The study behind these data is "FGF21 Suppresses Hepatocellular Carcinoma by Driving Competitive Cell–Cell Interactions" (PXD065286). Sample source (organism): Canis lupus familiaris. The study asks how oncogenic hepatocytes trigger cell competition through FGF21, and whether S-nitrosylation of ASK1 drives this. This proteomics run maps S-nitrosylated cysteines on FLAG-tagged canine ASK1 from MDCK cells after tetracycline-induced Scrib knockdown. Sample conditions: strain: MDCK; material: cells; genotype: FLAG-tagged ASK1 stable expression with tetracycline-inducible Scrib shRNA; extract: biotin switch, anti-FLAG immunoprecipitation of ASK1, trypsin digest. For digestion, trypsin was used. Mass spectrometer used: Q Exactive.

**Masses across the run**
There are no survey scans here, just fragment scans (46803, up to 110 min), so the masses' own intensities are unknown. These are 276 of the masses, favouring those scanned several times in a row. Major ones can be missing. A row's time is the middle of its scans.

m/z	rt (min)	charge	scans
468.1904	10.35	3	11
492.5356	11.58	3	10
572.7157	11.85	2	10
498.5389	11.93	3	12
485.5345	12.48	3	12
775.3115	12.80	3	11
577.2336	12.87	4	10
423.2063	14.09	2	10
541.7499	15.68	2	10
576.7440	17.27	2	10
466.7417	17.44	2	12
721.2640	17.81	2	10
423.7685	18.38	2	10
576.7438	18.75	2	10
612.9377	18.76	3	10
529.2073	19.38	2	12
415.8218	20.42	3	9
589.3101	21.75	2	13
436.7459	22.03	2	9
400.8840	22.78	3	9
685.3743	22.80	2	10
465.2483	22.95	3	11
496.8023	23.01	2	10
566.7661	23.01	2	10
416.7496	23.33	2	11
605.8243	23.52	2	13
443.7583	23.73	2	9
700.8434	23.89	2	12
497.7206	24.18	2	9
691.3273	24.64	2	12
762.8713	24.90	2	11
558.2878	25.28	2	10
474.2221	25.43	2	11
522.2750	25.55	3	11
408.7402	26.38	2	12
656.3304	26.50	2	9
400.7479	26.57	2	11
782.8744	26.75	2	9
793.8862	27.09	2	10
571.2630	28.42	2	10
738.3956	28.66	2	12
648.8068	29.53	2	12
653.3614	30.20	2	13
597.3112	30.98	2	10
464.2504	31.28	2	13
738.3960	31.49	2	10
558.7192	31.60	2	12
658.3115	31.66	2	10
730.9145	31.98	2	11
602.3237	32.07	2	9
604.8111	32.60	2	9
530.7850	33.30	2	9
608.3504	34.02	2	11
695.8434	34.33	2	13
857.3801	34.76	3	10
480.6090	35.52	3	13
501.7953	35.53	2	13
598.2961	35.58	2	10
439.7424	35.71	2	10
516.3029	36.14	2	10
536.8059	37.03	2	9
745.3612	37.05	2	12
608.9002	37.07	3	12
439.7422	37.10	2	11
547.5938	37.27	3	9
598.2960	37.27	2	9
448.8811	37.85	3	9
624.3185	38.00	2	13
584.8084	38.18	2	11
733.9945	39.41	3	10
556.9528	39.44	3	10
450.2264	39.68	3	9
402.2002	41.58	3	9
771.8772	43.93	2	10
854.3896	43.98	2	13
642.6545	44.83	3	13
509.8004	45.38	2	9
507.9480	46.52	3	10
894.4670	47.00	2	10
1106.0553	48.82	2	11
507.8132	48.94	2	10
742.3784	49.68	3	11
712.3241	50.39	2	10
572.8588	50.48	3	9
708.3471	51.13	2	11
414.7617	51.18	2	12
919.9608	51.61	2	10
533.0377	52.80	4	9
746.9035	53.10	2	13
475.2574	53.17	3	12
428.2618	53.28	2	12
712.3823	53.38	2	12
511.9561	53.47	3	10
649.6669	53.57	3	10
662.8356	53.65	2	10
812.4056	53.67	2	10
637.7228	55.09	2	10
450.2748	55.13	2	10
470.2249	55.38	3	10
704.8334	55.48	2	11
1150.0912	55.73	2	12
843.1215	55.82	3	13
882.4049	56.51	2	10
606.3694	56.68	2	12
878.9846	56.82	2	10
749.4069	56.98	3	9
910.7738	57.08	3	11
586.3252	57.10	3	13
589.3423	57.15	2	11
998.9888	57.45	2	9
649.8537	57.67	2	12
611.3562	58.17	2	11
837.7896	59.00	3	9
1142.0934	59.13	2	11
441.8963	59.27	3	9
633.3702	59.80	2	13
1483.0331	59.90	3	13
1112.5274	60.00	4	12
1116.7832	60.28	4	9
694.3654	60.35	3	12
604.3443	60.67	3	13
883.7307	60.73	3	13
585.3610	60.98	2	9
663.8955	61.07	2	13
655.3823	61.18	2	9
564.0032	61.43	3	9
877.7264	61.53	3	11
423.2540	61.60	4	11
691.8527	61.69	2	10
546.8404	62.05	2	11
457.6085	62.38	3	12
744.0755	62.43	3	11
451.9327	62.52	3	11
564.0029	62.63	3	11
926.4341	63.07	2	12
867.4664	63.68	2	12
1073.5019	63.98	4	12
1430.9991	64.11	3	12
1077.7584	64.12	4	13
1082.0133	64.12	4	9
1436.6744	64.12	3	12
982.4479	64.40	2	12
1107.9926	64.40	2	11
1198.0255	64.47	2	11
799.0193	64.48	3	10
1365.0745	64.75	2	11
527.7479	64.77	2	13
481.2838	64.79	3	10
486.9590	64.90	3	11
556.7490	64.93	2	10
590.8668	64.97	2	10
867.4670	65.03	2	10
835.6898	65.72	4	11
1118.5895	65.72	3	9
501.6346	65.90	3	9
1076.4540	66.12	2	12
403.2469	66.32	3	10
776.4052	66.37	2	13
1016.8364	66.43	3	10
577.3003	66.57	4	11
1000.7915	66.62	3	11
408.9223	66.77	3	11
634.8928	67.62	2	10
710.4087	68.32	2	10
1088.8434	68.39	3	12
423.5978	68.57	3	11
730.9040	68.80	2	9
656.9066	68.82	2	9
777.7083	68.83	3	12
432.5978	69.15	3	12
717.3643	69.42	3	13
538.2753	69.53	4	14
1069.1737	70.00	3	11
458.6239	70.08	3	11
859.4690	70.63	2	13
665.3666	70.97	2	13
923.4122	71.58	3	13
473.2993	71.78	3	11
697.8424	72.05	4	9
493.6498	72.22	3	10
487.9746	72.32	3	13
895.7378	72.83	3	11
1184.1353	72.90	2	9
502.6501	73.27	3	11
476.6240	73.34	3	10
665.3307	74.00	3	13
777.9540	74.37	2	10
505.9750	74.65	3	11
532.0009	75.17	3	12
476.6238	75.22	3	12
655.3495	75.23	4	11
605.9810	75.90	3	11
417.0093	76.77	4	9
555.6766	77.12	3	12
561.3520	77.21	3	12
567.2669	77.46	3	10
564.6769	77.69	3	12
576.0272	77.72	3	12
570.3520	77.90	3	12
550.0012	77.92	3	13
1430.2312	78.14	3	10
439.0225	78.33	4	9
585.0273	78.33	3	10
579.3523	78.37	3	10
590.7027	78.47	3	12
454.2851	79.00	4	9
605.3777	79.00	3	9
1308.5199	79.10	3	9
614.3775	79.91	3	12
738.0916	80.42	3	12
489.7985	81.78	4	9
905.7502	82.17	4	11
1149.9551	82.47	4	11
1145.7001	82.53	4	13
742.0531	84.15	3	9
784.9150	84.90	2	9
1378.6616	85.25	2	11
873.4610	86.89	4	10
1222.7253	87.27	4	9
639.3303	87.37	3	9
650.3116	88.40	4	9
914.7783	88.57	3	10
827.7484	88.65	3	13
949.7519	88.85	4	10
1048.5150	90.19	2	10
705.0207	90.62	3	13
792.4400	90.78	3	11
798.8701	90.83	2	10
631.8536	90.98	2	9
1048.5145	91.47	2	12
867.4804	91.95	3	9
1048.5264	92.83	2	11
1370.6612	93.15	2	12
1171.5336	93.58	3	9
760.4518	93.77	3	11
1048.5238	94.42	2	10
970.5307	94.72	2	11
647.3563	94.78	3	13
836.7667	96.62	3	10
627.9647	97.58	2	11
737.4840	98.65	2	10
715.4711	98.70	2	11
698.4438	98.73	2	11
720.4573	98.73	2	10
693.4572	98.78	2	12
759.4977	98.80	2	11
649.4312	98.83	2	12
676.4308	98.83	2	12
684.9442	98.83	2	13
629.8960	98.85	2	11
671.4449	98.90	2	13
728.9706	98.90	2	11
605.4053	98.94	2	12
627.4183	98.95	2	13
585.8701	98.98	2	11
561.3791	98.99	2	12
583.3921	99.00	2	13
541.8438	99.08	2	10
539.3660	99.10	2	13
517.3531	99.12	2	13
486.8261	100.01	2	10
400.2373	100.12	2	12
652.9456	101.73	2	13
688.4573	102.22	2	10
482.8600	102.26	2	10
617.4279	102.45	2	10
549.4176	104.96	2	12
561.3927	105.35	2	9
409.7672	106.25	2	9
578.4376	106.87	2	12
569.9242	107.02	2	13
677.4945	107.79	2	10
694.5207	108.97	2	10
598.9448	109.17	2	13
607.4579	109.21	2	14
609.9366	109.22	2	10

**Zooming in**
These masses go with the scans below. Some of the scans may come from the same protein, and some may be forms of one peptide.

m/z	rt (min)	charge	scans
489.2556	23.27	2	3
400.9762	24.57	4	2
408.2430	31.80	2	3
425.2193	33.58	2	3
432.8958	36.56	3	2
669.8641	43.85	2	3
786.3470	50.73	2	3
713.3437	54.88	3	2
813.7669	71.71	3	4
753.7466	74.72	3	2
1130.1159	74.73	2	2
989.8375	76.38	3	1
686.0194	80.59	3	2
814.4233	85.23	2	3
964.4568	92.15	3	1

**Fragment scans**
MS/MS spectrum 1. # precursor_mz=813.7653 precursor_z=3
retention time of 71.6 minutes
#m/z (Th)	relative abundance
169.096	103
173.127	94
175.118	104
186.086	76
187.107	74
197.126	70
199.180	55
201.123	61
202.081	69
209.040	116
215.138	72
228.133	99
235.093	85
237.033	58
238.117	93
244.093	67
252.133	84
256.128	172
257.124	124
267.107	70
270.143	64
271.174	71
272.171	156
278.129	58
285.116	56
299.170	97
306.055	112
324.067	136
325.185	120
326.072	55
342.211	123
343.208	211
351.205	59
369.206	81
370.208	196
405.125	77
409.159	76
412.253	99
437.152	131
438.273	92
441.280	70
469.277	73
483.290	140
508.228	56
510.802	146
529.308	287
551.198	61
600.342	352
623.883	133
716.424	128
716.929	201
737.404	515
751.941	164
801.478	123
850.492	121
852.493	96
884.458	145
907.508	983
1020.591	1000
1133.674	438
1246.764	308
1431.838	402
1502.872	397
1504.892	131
Candidates:
* VSSC[+45.9877]LNSTVAGGALILGLHASVAPR, 90%
Protein: Fatty acid synthase (A0A8C0RN63)
Peak assignments: 169.096 (b2-H2O), 173.127 (int TV-CO), 175.118 (y1), 186.086 (int AGG), 187.107 (b2), 201.123 (int TV), 202.081 (int NS), 209.040 (int SC[+45.9877]-CO), 228.133 (int LN), 237.033 (int SC[+45.9877]), 256.128 (b3-H2O), 257.124 (int AGGA), 272.171 (y2), 299.170 (int GGAL), 306.055 (int SSC[+45.9877]-H2O), 324.067 (int SSC[+45.9877]), 343.208 (y3), 369.206 (y7++), 405.125 (b4-H2O), 437.152 (int SSC[+45.9877]L), 510.802 (y10++), 529.308 (y5), 600.342 (y6), 623.883 (y12++), 716.424 (y15++), 716.929 (y15++ M+1), 737.404 (y7), 751.941 (y16++), 801.478 (y17++), 850.492 (y8), 907.508 (y9), 1020.591 (y10), 1133.674 (y11), 1246.764 (y12), 1431.838 (y15), 1502.872 (y16)

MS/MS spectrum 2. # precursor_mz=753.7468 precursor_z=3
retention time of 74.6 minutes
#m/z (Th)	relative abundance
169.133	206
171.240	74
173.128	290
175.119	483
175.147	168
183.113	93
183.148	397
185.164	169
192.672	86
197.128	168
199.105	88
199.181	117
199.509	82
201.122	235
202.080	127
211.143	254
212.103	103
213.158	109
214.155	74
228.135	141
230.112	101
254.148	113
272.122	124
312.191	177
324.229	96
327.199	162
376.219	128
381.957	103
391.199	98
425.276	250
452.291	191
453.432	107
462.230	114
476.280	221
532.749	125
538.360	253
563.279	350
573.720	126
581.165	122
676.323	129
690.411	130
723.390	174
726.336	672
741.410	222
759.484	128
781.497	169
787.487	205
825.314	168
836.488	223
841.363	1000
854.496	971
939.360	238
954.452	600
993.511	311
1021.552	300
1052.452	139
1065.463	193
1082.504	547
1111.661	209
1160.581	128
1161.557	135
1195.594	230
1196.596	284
Candidates:
* IPTLLSTQPLLQLDYTATDR, 99%
Protein: Fatty acid synthase (A0A8C0RN63)
Peak assignments: 173.128 (int LS-CO), 175.119 (y1), 183.113 (int LS-H2O), 183.148 (a2), 199.105 (int PT), 201.122 (int LS), 211.143 (b2), 212.103 (int TQ-H2O), 230.112 (int TQ), 312.191 (b3), 324.229 (int PLL), 425.276 (b4), 462.230 (y4), 532.749 (y9-H2O++), 538.360 (b5), 563.279 (y5), 726.336 (y6), 836.488 (b8-H2O), 841.363 (y7), 854.496 (b8), 954.452 (y8), 1082.504 (y9), 1195.594 (y10), 1196.596 (y10 M+1)

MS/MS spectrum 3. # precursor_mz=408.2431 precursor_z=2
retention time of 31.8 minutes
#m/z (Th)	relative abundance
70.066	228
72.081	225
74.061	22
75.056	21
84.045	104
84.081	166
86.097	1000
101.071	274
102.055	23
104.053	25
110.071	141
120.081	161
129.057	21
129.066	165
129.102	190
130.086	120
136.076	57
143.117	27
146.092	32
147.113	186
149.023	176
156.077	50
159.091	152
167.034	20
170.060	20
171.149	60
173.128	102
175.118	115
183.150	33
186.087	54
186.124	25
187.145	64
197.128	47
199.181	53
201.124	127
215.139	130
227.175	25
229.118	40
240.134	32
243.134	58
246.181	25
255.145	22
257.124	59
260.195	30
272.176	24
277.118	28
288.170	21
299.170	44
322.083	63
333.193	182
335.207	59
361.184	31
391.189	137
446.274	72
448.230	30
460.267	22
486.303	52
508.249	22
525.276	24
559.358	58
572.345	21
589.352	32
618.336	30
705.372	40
Candidates:
* AGQLLWK, 99%
Protein: Fatty acid synthase (A0A8C0RN63)
Peak assignments: 84.045 (immonium Q-NH3), 84.081 (immonium K-NH3), 86.097 (immonium L/I), 101.071 (a2), 129.066 (b2), 129.102 (y1-H2O), 130.086 (y1-NH3), 147.113 (y1), 159.091 (immonium W), 257.124 (b3), 299.170 (int GQL), 333.193 (y2), 446.274 (y3), 559.358 (y4)

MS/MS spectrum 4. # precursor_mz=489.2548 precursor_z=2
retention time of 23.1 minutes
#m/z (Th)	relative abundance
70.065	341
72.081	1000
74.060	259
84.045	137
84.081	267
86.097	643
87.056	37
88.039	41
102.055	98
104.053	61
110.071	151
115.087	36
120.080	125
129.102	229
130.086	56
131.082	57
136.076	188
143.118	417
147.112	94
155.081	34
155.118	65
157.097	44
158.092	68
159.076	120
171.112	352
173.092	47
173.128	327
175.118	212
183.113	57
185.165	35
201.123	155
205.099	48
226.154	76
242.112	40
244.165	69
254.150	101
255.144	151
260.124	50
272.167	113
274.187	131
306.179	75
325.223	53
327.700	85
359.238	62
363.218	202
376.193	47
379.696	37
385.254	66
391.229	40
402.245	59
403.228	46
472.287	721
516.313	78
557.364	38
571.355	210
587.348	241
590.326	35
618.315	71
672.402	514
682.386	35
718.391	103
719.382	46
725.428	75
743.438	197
Candidates:
* TGTMALEVR, 90%
Protein: Fatty acid synthase (A0A8C0RN63)
Peak assignments: 72.081 (immonium V), 74.060 (a1), 84.045 (immonium E-H2O), 86.097 (immonium L/I), 102.055 (immonium E), 104.053 (immonium M), 131.082 (a2), 158.092 (y1-NH3), 159.076 (b2), 175.118 (y1), 242.112 (b3-H2O), 260.124 (b3), 274.187 (y2), 403.228 (y3), 516.313 (y4), 587.348 (y5), 718.391 (y6)

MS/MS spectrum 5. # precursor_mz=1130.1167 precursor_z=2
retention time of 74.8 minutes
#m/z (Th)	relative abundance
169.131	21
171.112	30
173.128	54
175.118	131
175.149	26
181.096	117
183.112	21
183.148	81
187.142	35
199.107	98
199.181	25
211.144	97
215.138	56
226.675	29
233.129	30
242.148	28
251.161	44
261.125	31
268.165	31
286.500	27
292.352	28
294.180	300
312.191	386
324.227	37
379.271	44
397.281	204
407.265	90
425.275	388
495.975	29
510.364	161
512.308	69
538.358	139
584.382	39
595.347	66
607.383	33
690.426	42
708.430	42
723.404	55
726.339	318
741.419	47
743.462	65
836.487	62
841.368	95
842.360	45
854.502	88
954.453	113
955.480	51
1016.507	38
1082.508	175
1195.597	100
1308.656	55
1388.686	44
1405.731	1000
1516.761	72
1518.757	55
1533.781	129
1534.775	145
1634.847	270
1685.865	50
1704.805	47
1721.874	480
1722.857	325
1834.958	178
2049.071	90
The same neutral mass as scan 2, in a different charge state and at about the same time. Shared peaks include scan 2's b5, b8, y1, y6, y7, y8, y9 and y10.
Candidates:
* IPTLLSTQPLLQLDYTATDR, 99%
Protein: Fatty acid synthase (A0A8C0RN63)
Peak assignments: 171.112 (int PT-CO), 175.118 (y1), 181.096 (int PT-H2O), 183.148 (a2), 187.142 (int TL-CO), 199.107 (int PT), 211.144 (b2), 215.138 (int TL), 242.148 (int LQ), 294.180 (b3-H2O), 312.191 (b3), 324.227 (int PLL), 397.281 (a4), 407.265 (b4-H2O), 425.275 (b4), 510.364 (a5), 512.308 (int PTLLS), 538.358 (b5), 607.383 (b6-H2O), 708.430 (b7-H2O), 726.339 (y6), 836.487 (b8-H2O), 841.368 (y7), 854.502 (b8), 954.453 (y8), 1082.508 (y9), 1195.597 (y10), 1388.686 (y12-NH3), 1405.731 (y12), 1516.761 (y13-NH3), 1533.781 (y13), 1534.775 (y13 M+1), 1634.847 (y14), 1721.874 (y15), 1834.958 (y16), 2049.071 (y18)

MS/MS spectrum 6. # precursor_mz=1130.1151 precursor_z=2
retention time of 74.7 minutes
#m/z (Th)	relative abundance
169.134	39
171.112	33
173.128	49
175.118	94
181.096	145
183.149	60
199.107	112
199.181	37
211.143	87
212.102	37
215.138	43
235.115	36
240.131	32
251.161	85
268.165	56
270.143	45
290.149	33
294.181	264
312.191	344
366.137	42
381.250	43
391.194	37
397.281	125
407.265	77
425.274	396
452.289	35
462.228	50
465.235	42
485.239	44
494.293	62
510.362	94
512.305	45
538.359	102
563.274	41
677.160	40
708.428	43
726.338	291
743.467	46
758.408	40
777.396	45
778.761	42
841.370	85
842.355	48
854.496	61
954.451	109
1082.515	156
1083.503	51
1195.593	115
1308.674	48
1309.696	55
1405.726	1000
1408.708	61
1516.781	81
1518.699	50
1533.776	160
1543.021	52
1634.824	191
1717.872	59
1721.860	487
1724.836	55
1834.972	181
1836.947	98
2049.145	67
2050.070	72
The same neutral mass as scan 2, at another charge and at about the same time. Recurring here: scan 2's y1, y4, y5, y6, y7, y8, y9 and y10.
Candidates:
* IPTLLSTQPLLQLDYTATDR, 99%
Protein: Fatty acid synthase (A0A8C0RN63)
Peak assignments: 171.112 (int PT-CO), 175.118 (y1), 181.096 (int PT-H2O), 183.149 (a2), 199.107 (int PT), 211.143 (b2), 215.138 (int TL), 294.181 (b3-H2O), 312.191 (b3), 391.194 (y3), 397.281 (a4), 407.265 (b4-H2O), 425.274 (b4), 452.289 (int QPLL), 462.228 (y4), 510.362 (a5), 512.305 (int PTLLS), 538.359 (b5), 563.274 (y5), 708.428 (b7-H2O), 726.338 (y6), 841.370 (y7), 854.496 (b8), 954.451 (y8), 1082.515 (y9), 1195.593 (y10), 1308.674 (y11), 1405.726 (y12), 1533.776 (y13), 1634.824 (y14), 1721.860 (y15)

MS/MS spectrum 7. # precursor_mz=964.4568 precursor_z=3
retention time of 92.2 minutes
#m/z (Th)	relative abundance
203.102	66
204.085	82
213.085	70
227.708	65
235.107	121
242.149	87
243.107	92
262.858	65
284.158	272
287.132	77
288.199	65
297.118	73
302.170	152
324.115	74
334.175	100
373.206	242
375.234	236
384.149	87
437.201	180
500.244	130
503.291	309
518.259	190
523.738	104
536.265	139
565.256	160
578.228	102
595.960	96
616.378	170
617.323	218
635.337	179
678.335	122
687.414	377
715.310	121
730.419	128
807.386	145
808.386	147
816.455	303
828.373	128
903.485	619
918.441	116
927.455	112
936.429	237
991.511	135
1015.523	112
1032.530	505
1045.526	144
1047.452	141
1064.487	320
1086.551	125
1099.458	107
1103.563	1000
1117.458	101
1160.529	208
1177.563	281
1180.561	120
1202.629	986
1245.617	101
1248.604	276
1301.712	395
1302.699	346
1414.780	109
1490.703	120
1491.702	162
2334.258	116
Candidates:
* FSFTPYMEGGVLAGNAALQEELQLC[+45.9877]R at M+1, 90%
Protein: Fatty acid synthase (A0A8C0RN63)
Peak assignments: 235.107 (b2), 242.149 (int LAG), 243.107 (int AGN), 324.115 (y2), 437.201 (y3), 523.738 (y8-H2O++), 565.256 (y4), 578.228 (int PYMEG), 678.335 (y5), 807.386 (y6), 808.386 (y6 M+1), 936.429 (y7), 1047.452 (y8-NH3), 1064.487 (y8), 1099.458 (b10-H2O), 1117.458 (b10), 1160.529 (y9-NH3), 1177.563 (y9), 1248.604 (y10), 1490.703 (y13), 1491.702 (y13 M+1)

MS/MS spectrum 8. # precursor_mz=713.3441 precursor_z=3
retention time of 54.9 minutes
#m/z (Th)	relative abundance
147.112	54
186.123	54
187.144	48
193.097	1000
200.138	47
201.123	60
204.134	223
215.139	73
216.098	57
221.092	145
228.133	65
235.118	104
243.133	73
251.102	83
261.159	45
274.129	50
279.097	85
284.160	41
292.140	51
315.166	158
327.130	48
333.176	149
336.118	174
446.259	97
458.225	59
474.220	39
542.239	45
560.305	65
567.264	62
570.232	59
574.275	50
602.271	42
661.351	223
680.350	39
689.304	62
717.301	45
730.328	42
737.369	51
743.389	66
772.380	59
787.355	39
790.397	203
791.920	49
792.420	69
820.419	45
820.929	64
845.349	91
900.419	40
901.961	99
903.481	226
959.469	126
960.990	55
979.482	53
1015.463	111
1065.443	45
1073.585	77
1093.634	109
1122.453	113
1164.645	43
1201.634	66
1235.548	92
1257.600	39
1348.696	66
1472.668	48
Candidates:
* GYDYGPHFQGILETNLEGK, 99%
Protein: Fatty acid synthase (A0A8C0RN63)
Peak assignments: 147.112 (y1), 186.123 (y2-H2O), 193.097 (a2), 200.138 (int NL-CO), 204.134 (y2), 215.139 (int LE-CO), 216.098 (int TN), 221.092 (b2), 228.133 (int NL), 235.118 (int PH), 243.133 (int LE), 251.102 (int YD-CO), 279.097 (int YD), 292.140 (int GPH), 315.166 (y3-H2O), 333.176 (y3), 336.118 (b3), 446.259 (y4), 458.225 (int LETN), 560.305 (y5), 567.264 (int PHFQG), 661.351 (y6), 680.350 (int PHFQGI), 730.328 (b13-H2O++), 743.389 (y13++), 772.380 (y7-H2O), 790.397 (y7), 791.920 (y14++), 792.420 (y14++ M+1), 820.419 (y15++), 901.961 (y16++), 903.481 (y8), 959.469 (y17++), 1065.443 (b9), 1073.585 (y10), 1122.453 (b10), 1201.634 (y11), 1235.548 (b11), 1348.696 (y12)

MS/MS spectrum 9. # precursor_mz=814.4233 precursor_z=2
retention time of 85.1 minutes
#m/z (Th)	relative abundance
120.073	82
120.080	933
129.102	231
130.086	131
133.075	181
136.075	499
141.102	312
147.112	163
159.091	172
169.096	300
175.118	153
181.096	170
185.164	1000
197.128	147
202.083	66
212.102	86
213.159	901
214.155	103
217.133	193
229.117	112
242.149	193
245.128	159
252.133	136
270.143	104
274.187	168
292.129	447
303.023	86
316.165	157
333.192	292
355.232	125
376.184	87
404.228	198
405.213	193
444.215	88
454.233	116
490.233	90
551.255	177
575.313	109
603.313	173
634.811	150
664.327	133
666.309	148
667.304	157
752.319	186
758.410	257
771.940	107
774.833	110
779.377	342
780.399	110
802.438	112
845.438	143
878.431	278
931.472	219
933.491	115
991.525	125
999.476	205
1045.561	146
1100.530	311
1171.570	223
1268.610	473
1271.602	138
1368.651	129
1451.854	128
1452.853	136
Candidates:
* VLFPATGYLC[+45.9877]LAWK, 90%
Protein: Fatty acid synthase (A0A8C0RN63)
Peak assignments: 120.080 (immonium F), 129.102 (y1-H2O), 130.086 (y1-NH3), 136.075 (immonium Y), 141.102 (int PA-CO), 147.112 (y1), 159.091 (immonium W), 169.096 (int PA), 185.164 (a2), 213.159 (b2), 217.133 (int FP-CO), 245.128 (int FP), 252.133 (int PAT-H2O), 270.143 (int PAT), 316.165 (y2-NH3), 333.192 (y2), 404.228 (y3), 603.313 (int PATGYL), 634.811 (y11++), 666.309 (y5), 999.476 (y8), 1100.530 (y9), 1171.570 (y10), 1268.610 (y11)

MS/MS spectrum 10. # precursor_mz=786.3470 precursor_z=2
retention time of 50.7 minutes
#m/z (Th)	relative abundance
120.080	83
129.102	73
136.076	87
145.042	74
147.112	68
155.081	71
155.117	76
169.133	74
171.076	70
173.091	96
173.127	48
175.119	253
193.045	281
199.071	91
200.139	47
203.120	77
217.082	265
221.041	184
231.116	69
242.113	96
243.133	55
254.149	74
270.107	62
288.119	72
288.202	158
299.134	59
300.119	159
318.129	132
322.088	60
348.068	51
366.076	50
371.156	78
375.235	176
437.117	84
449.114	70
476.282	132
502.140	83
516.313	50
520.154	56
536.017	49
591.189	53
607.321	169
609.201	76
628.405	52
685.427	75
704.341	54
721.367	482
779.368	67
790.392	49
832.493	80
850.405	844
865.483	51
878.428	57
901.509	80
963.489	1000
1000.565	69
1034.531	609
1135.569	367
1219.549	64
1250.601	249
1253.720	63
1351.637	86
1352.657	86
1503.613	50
Candidates:
* AC[+45.9877]TDTALENMTSLR, 90%
Protein: Fatty acid synthase (A0A8C0RN63)
Peak assignments: 155.081 (int TA-H2O), 173.091 (int TA), 175.119 (y1), 193.045 (a2), 199.071 (int TD-H2O), 217.082 (int TD), 221.041 (b2), 243.133 (int LE), 270.107 (int DTA-H2O), 288.119 (int DTA), 288.202 (y2), 300.119 (int TDT-H2O), 318.129 (int TDT), 322.088 (b3), 348.068 (int C[+45.9877]TD-H2O), 366.076 (int C[+45.9877]TD), 375.235 (y3), 437.117 (b4), 476.282 (y4), 520.154 (b5-H2O), 591.189 (b6-H2O), 607.321 (y5), 609.201 (b6), 704.341 (y6-NH3), 721.367 (y6), 850.405 (y7), 963.489 (y8), 1034.531 (y9), 1135.569 (y10), 1250.601 (y11), 1351.637 (y12)

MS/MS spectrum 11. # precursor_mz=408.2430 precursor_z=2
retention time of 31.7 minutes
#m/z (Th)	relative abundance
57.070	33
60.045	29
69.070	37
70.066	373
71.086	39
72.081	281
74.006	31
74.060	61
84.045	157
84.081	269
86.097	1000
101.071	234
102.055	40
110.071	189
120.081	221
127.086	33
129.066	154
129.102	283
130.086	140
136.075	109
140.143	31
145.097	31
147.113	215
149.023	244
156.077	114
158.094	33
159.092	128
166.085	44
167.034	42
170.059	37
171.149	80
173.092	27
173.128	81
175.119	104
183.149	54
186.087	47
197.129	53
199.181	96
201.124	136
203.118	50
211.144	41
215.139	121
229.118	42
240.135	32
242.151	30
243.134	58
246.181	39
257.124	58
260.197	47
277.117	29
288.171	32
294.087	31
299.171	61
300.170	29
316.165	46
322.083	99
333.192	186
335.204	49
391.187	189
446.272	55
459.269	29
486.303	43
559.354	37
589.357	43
Same precursor as scan 3 and at about the same time. Shared peaks include scan 3's b2, b3, y1, y2, y3 and y4.
Candidates:
* AGQLLWK, 98%
Protein: Fatty acid synthase (A0A8C0RN63)
Peak assignments: 84.045 (immonium Q-NH3), 84.081 (immonium K-NH3), 86.097 (immonium L/I), 101.071 (a2), 129.066 (b2), 129.102 (y1-H2O), 130.086 (y1-NH3), 147.113 (y1), 159.092 (immonium W), 257.124 (b3), 299.171 (int GQL), 316.165 (y2-NH3), 333.192 (y2), 446.272 (y3), 559.354 (y4)

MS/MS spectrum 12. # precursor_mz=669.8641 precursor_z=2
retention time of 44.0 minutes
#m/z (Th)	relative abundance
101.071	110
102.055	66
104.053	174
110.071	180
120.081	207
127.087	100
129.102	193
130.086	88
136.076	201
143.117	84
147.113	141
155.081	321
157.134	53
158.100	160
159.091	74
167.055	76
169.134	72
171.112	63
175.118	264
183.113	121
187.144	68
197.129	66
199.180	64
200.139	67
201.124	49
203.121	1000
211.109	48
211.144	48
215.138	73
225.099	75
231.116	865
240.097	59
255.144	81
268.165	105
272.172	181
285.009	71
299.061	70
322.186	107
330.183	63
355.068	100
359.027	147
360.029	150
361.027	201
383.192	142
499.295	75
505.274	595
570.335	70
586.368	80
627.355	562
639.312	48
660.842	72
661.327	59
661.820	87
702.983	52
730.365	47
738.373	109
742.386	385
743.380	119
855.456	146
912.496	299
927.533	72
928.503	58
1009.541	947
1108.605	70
Candidates:
* MVVPGLDGAQVPR, 99%
Protein: Fatty acid synthase (A0A8C0RN63)
Peak assignments: 101.071 (immonium Q), 104.053 (immonium M), 127.087 (int PG-CO), 143.117 (int GL-CO), 155.081 (int PG), 169.134 (int VP-CO), 171.112 (int GL), 175.118 (y1), 197.129 (int VP), 203.121 (a2), 231.116 (b2), 255.144 (y2-NH3), 268.165 (int PGL), 272.172 (y2), 330.183 (b3), 383.192 (int PGLD), 499.295 (y4), 505.274 (y10++), 570.335 (y5), 627.355 (y6), 742.386 (y7), 855.456 (y8), 912.496 (y9), 1009.541 (y10), 1108.605 (y11)

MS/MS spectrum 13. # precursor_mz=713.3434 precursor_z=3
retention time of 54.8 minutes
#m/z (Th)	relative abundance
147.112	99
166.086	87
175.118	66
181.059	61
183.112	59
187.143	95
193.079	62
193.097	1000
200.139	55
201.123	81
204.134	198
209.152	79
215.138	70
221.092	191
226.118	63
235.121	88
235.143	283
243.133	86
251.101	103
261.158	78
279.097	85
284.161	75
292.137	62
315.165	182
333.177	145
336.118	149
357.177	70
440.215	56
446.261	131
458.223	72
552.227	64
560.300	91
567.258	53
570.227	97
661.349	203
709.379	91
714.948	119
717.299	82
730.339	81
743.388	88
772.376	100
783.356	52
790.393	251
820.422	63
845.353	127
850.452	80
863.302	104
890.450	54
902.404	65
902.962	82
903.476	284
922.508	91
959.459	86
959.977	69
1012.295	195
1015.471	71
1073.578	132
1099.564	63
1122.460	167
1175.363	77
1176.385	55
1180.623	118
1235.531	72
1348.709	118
Same precursor as scan 8 and at about the same time. Recurring here: scan 8's y6, y7, y8, y10, y12, y13++, y15++ and y17++.
Candidates:
* GYDYGPHFQGILETNLEGK, 99%
Protein: Fatty acid synthase (A0A8C0RN63)
Peak assignments: 147.112 (y1), 193.097 (a2), 204.134 (y2), 215.138 (int LE-CO), 221.092 (b2), 243.133 (int LE), 251.101 (int YD-CO), 279.097 (int YD), 315.165 (y3-H2O), 333.177 (y3), 336.118 (b3), 357.177 (int NLE), 446.261 (y4), 458.223 (int LETN), 560.300 (y5), 661.349 (y6), 730.339 (b13-H2O++), 743.388 (y13++), 772.376 (y7-H2O), 790.393 (y7), 820.422 (y15++), 903.476 (y8), 959.459 (y17++), 1073.578 (y10), 1122.460 (b10), 1235.531 (b11), 1348.709 (y12)

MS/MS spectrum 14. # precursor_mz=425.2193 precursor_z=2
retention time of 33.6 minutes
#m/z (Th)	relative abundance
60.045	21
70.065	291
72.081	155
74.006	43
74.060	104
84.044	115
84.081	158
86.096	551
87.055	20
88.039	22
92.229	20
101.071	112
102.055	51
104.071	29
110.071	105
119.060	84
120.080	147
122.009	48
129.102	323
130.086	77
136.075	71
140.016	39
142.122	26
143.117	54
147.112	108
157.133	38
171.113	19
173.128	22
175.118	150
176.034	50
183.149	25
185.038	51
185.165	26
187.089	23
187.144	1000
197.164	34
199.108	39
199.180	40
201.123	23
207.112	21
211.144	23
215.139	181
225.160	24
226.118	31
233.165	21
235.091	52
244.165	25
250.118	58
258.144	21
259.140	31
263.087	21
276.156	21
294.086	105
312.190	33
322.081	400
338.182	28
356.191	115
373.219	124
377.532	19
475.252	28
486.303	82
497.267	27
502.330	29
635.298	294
Candidates:
* TLC[+45.9877]LPTR, 90%
Protein: Fatty acid synthase (A0A8C0RN63)
Peak assignments: 70.065 (immonium P), 74.060 (a1), 86.096 (immonium L/I), 171.113 (int PT-CO), 175.118 (y1), 183.149 (int LP-CO), 187.144 (a2), 199.108 (int PT), 211.144 (int LP), 215.139 (b2), 235.091 (int LC[+45.9877]-CO), 259.140 (y2-NH3), 263.087 (int LC[+45.9877]), 312.190 (int LPT), 356.191 (y3-NH3), 373.219 (y3), 486.303 (y4), 635.298 (y5)

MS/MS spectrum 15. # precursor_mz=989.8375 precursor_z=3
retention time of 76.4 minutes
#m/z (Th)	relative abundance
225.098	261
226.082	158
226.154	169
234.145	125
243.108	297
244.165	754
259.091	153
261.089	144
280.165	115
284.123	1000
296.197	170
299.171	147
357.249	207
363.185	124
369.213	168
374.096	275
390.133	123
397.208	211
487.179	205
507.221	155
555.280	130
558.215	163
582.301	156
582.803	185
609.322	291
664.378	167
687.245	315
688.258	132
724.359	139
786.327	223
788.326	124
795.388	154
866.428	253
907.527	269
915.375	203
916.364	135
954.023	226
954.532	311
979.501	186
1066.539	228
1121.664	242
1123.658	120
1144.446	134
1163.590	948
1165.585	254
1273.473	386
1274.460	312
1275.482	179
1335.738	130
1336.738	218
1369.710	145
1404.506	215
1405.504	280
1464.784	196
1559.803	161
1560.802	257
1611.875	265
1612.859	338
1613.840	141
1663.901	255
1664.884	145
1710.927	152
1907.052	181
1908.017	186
Candidates:
* ALNQNMEEMPVVFEDVTLHQATILPK, 90%
Protein: Fatty acid synthase (A0A8C0RN63)
Peak assignments: 226.154 (y2-H2O), 244.165 (y2), 299.171 (b3), 357.249 (y3), 907.527 (y8), 954.023 (y17++), 954.532 (y17++ M+1), 1121.664 (y10), 1335.738 (y12), 1464.784 (y13), 1611.875 (y14), 1710.927 (y15), 1907.052 (y17)

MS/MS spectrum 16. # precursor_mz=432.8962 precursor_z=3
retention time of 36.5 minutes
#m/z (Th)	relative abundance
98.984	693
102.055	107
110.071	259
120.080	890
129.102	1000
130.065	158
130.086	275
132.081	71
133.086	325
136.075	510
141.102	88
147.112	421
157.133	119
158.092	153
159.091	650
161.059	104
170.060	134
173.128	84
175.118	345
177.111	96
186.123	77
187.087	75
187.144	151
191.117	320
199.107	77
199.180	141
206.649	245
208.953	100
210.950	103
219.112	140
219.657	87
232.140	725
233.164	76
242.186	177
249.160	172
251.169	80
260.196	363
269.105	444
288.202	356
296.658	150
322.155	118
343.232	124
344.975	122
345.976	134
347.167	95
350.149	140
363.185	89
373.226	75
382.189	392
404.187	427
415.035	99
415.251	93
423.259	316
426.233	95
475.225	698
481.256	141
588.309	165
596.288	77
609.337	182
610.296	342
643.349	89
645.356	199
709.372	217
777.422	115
Candidates:
* MHIVEVLAGDGR, 99%
Protein: Fatty acid synthase (A0A8C0RN63)
Peak assignments: 102.055 (immonium E), 110.071 (immonium H), 158.092 (y1-NH3), 175.118 (y1), 232.140 (y2), 269.105 (b2), 347.167 (y3), 382.189 (b3), 404.187 (y4), 475.225 (y5), 481.256 (b4), 588.309 (y6), 610.296 (b5), 709.372 (b6)

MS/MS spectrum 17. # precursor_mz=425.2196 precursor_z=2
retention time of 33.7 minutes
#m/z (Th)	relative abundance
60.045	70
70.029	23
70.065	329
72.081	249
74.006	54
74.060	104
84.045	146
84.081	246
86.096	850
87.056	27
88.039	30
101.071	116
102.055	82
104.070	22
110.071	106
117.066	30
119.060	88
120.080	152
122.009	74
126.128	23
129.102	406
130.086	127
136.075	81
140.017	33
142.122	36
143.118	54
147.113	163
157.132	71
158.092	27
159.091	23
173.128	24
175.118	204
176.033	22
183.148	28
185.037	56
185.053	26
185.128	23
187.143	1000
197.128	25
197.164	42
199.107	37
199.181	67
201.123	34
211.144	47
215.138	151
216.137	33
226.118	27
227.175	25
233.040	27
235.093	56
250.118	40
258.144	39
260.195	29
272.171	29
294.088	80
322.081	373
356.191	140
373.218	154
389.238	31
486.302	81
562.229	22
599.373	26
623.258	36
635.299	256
Same precursor as scan 14 and at about the same time. Recurring here: that scan's b2, y1, y3, y4 and y5.
Candidates:
* TLC[+45.9877]LPTR, 90%
Protein: Fatty acid synthase (A0A8C0RN63)
Peak assignments: 70.065 (immonium P), 74.060 (a1), 86.096 (immonium L/I), 158.092 (y1-NH3), 175.118 (y1), 183.148 (int LP-CO), 187.143 (a2), 197.128 (b2-H2O), 199.107 (int PT), 211.144 (int LP), 215.138 (b2), 356.191 (y3-NH3), 373.218 (y3), 486.302 (y4), 635.299 (y5)

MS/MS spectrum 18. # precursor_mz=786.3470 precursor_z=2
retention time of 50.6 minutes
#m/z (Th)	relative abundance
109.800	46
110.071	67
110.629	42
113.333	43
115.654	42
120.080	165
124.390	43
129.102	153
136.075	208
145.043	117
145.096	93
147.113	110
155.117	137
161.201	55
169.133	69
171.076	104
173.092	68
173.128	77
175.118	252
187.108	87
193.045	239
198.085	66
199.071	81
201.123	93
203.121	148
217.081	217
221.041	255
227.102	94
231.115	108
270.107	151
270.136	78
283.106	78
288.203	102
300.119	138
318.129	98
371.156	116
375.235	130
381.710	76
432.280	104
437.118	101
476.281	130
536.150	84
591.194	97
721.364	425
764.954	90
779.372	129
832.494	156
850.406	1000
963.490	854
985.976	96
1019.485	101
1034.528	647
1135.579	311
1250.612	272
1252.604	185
The same precursor as scan 10 and at about the same time. Shared peaks include that scan's y3, y4, y6, y7, y8, y9, y10 and y11.
Candidates:
* AC[+45.9877]TDTALENMTSLR, 90%
Protein: Fatty acid synthase (A0A8C0RN63)
Peak assignments: 145.096 (int TA-CO), 173.092 (int TA), 173.128 (int SL-CO), 175.118 (y1), 193.045 (a2), 199.071 (int TD-H2O), 201.123 (int SL), 217.081 (int TD), 221.041 (b2), 288.203 (y2), 300.119 (int TDT-H2O), 318.129 (int TDT), 375.235 (y3), 437.118 (b4), 476.281 (y4), 591.194 (b6-H2O), 721.364 (y6), 850.406 (y7), 963.490 (y8), 1034.528 (y9), 1135.579 (y10), 1250.612 (y11)

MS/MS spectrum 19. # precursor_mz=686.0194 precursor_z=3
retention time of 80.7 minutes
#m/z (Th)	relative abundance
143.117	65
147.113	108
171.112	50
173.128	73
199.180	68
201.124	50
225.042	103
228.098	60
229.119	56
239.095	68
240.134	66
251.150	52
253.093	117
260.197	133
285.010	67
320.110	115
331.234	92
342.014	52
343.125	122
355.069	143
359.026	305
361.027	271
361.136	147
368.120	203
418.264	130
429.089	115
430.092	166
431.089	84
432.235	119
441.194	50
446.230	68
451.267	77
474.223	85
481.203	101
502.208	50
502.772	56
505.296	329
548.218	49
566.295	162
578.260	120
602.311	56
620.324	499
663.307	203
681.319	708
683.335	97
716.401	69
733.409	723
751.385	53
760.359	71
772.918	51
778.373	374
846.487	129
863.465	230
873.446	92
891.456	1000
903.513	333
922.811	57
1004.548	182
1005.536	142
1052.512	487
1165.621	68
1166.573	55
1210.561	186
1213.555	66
Candidates:
* SLLHDDPLLC[+45.9877]GLLDSSALK, 90%
Protein: Fatty acid synthase (A0A8C0RN63)
Peak assignments: 143.117 (int GL-CO), 147.113 (y1), 171.112 (int GL), 173.128 (a2), 201.124 (b2), 229.119 (int LD), 251.150 (int LH), 253.093 (int HD), 260.197 (y2), 320.110 (int LC[+45.9877]G), 331.234 (y3), 361.136 (int DSSA), 368.120 (int HDD), 418.264 (y4), 446.230 (b8++), 451.267 (b4), 481.203 (int LHDD), 502.772 (b9++), 505.296 (y5), 566.295 (b5), 602.311 (y6-H2O), 620.324 (y6), 663.307 (b6-H2O), 681.319 (b6), 733.409 (y7), 760.359 (b7-H2O), 778.373 (b7), 846.487 (y8), 863.465 (a8), 873.446 (b8-H2O), 891.456 (b8), 903.513 (y9), 1004.548 (b9), 1052.512 (y10), 1210.561 (b11)

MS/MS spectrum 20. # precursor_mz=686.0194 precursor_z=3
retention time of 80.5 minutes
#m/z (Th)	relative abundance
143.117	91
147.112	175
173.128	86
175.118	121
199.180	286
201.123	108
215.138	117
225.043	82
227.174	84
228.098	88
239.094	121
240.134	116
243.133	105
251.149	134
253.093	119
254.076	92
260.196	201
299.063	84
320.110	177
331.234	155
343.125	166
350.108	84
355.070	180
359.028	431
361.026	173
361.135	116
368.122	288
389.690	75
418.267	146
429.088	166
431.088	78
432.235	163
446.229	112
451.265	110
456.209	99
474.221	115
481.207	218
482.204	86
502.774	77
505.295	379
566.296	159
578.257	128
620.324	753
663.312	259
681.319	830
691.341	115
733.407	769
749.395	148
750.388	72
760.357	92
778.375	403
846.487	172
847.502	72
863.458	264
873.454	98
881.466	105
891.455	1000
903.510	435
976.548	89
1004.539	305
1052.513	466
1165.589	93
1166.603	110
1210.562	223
Same precursor as scan 19 and at about the same time. The peaks in common include that scan's y3, y4, y5, y6, y7, y8, y9 and y10.
Candidates:
* SLLHDDPLLC[+45.9877]GLLDSSALK, 90%
Protein: Fatty acid synthase (A0A8C0RN63)
Peak assignments: 147.112 (y1), 173.128 (a2), 199.180 (int LL-CO), 201.123 (b2), 227.174 (int LL), 251.149 (int LH), 253.093 (int HD), 260.196 (y2), 320.110 (int LC[+45.9877]G), 331.234 (y3), 361.135 (int DSSA), 368.122 (int HDD), 389.690 (b7++), 418.267 (y4), 446.229 (b8++), 451.265 (b4), 502.774 (b9++), 505.295 (y5), 566.296 (b5), 620.324 (y6), 663.312 (b6-H2O), 681.319 (b6), 733.407 (y7), 760.357 (b7-H2O), 778.375 (b7), 846.487 (y8), 863.458 (a8), 873.454 (b8-H2O), 891.455 (b8), 903.510 (y9), 976.548 (a9), 1004.539 (b9), 1052.513 (y10), 1165.589 (y11), 1210.562 (b11)

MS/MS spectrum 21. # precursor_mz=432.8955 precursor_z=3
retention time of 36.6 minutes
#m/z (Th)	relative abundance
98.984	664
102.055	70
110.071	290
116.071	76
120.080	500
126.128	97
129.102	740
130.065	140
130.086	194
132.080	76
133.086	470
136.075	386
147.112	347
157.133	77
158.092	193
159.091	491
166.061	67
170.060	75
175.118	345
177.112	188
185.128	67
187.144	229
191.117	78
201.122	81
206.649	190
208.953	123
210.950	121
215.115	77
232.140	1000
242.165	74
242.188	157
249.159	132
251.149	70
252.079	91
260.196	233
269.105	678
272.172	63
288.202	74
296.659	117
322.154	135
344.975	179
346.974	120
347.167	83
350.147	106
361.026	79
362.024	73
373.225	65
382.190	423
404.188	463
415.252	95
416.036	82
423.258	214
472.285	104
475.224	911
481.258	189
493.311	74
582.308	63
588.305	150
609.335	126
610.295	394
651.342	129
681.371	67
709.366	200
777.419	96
The same precursor as scan 16 and at about the same time. The peaks in common include that scan's b5, b6, y1, y2, y3, y4, y5 and y6.
Candidates:
* MHIVEVLAGDGR, 99%
Protein: Fatty acid synthase (A0A8C0RN63)
Peak assignments: 102.055 (immonium E), 110.071 (immonium H), 158.092 (y1-NH3), 175.118 (y1), 215.115 (y2-NH3), 232.140 (y2), 269.105 (b2), 347.167 (y3), 382.190 (b3), 404.188 (y4), 475.224 (y5), 481.258 (b4), 582.308 (a5), 588.305 (y6), 610.295 (b5), 681.371 (a6), 709.366 (b6)

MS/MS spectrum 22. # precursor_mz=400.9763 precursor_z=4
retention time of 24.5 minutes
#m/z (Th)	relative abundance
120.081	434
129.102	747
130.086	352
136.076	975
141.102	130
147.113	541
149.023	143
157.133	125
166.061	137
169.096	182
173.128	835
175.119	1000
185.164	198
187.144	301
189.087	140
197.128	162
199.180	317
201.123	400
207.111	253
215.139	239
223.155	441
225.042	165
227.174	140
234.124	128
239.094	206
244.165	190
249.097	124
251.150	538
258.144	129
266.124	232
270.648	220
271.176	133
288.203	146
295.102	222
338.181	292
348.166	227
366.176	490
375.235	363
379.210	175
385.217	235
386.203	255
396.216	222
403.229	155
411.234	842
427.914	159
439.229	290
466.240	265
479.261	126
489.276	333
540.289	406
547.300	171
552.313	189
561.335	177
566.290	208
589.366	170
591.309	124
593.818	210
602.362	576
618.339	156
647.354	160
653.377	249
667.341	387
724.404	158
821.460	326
Candidates:
* ITSIHIDPALHQQK, 99%
Protein: Fatty acid synthase (A0A8C0RN63)
Peak assignments: 129.102 (y1-H2O), 130.086 (y1-NH3), 147.113 (y1), 187.144 (a2), 197.128 (b2-H2O), 215.139 (b2), 258.144 (y2-NH3), 270.648 (y4++), 338.181 (int SIH), 366.176 (int HID), 379.210 (int LHQ), 385.217 (y3-H2O), 386.203 (y3-NH3), 396.216 (y10+++), 403.229 (y3), 411.234 (y7++), 439.229 (int TSIH), 479.261 (int IHID), 540.289 (y4), 547.300 (int PALHQ), 552.313 (b5), 593.818 (y10++), 653.377 (y5), 724.404 (y6), 821.460 (y7)

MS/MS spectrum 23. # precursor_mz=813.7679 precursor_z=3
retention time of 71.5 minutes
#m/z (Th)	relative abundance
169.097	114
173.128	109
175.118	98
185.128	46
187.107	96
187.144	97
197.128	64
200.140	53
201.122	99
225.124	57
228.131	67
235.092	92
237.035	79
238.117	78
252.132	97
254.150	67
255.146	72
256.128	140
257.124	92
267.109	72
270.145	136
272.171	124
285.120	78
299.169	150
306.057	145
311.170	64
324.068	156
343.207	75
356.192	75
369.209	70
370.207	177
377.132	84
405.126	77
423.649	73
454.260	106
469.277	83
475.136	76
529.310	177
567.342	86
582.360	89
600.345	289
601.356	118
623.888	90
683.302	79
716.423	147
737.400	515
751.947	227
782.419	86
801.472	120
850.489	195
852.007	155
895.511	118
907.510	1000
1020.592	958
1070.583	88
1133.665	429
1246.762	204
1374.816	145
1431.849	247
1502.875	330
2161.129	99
Same precursor as scan 1 and at about the same time. Recurring here: scan 1's y11, y12, y12++, y15, y15++, y16, y16++ and y17++.
Candidates:
* VSSC[+45.9877]LNSTVAGGALILGLHASVAPR, 90%
Protein: Fatty acid synthase (A0A8C0RN63)
Peak assignments: 169.097 (b2-H2O), 173.128 (int TV-CO), 175.118 (y1), 185.128 (int AL), 187.107 (b2), 201.122 (int TV), 237.035 (int SC[+45.9877]), 255.146 (y2-NH3), 256.128 (b3-H2O), 257.124 (int AGGA), 272.171 (y2), 299.169 (int GGAL), 306.057 (int SSC[+45.9877]-H2O), 324.068 (int SSC[+45.9877]), 343.207 (y3), 369.209 (y7++), 377.132 (int C[+45.9877]LN), 405.126 (b4-H2O), 454.260 (y9++), 529.310 (y5), 567.342 (y11++), 600.345 (y6), 623.888 (y12++), 716.423 (y15++), 737.400 (y7), 751.947 (y16++), 801.472 (y17++), 850.489 (y8), 852.007 (y18++), 895.511 (y19++), 907.510 (y9), 1020.592 (y10), 1133.665 (y11), 1246.762 (y12), 1374.816 (y14), 1431.849 (y15), 1502.875 (y16)

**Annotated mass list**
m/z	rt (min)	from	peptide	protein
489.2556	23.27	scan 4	TGTMALEVR	Fatty acid synthase (A0A8C0RN63)
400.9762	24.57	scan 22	ITSIHIDPALHQQK	Fatty acid synthase (A0A8C0RN63)
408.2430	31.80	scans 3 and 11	AGQLLWK	Fatty acid synthase (A0A8C0RN63)
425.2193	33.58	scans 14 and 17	TLC[+45.9877]LPTR	Fatty acid synthase (A0A8C0RN63)
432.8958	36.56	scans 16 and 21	MHIVEVLAGDGR	Fatty acid synthase (A0A8C0RN63)
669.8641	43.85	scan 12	MVVPGLDGAQVPR	Fatty acid synthase (A0A8C0RN63)
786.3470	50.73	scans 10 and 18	AC[+45.9877]TDTALENMTSLR	Fatty acid synthase (A0A8C0RN63)
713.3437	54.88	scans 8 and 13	GYDYGPHFQGILETNLEGK	Fatty acid synthase (A0A8C0RN63)
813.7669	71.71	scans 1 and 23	VSSC[+45.9877]LNSTVAGGALILGLHASVAPR	Fatty acid synthase (A0A8C0RN63)
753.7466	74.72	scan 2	IPTLLSTQPLLQLDYTATDR	Fatty acid synthase (A0A8C0RN63)
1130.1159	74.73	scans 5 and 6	IPTLLSTQPLLQLDYTATDR	Fatty acid synthase (A0A8C0RN63)
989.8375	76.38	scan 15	ALNQNMEEMPVVFEDVTLHQATILPK	Fatty acid synthase (A0A8C0RN63)
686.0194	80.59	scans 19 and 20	SLLHDDPLLC[+45.9877]GLLDSSALK	Fatty acid synthase (A0A8C0RN63)
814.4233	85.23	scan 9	VLFPATGYLC[+45.9877]LAWK	Fatty acid synthase (A0A8C0RN63)
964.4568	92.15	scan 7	FSFTPYMEGGVLAGNAALQEELQLC[+45.9877]R at M+1	Fatty acid synthase (A0A8C0RN63)

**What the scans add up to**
- Scans 1, 2, 3, 4, 5, 6, 7, 8, 9, 10, 11, 12, 13, 14, 15, 16, 17, 18, 19, 20, 21, 22 and 23: 14 peptides of Fatty acid synthase (A0A8C0RN63). These scans cover residues 1083-1096, 1101-1135, 1204-1229, 1251-1271, 1286-1310, 1323-1348, 1365-1377, 1413-1457 and 1462-1481 of its 2725 residues.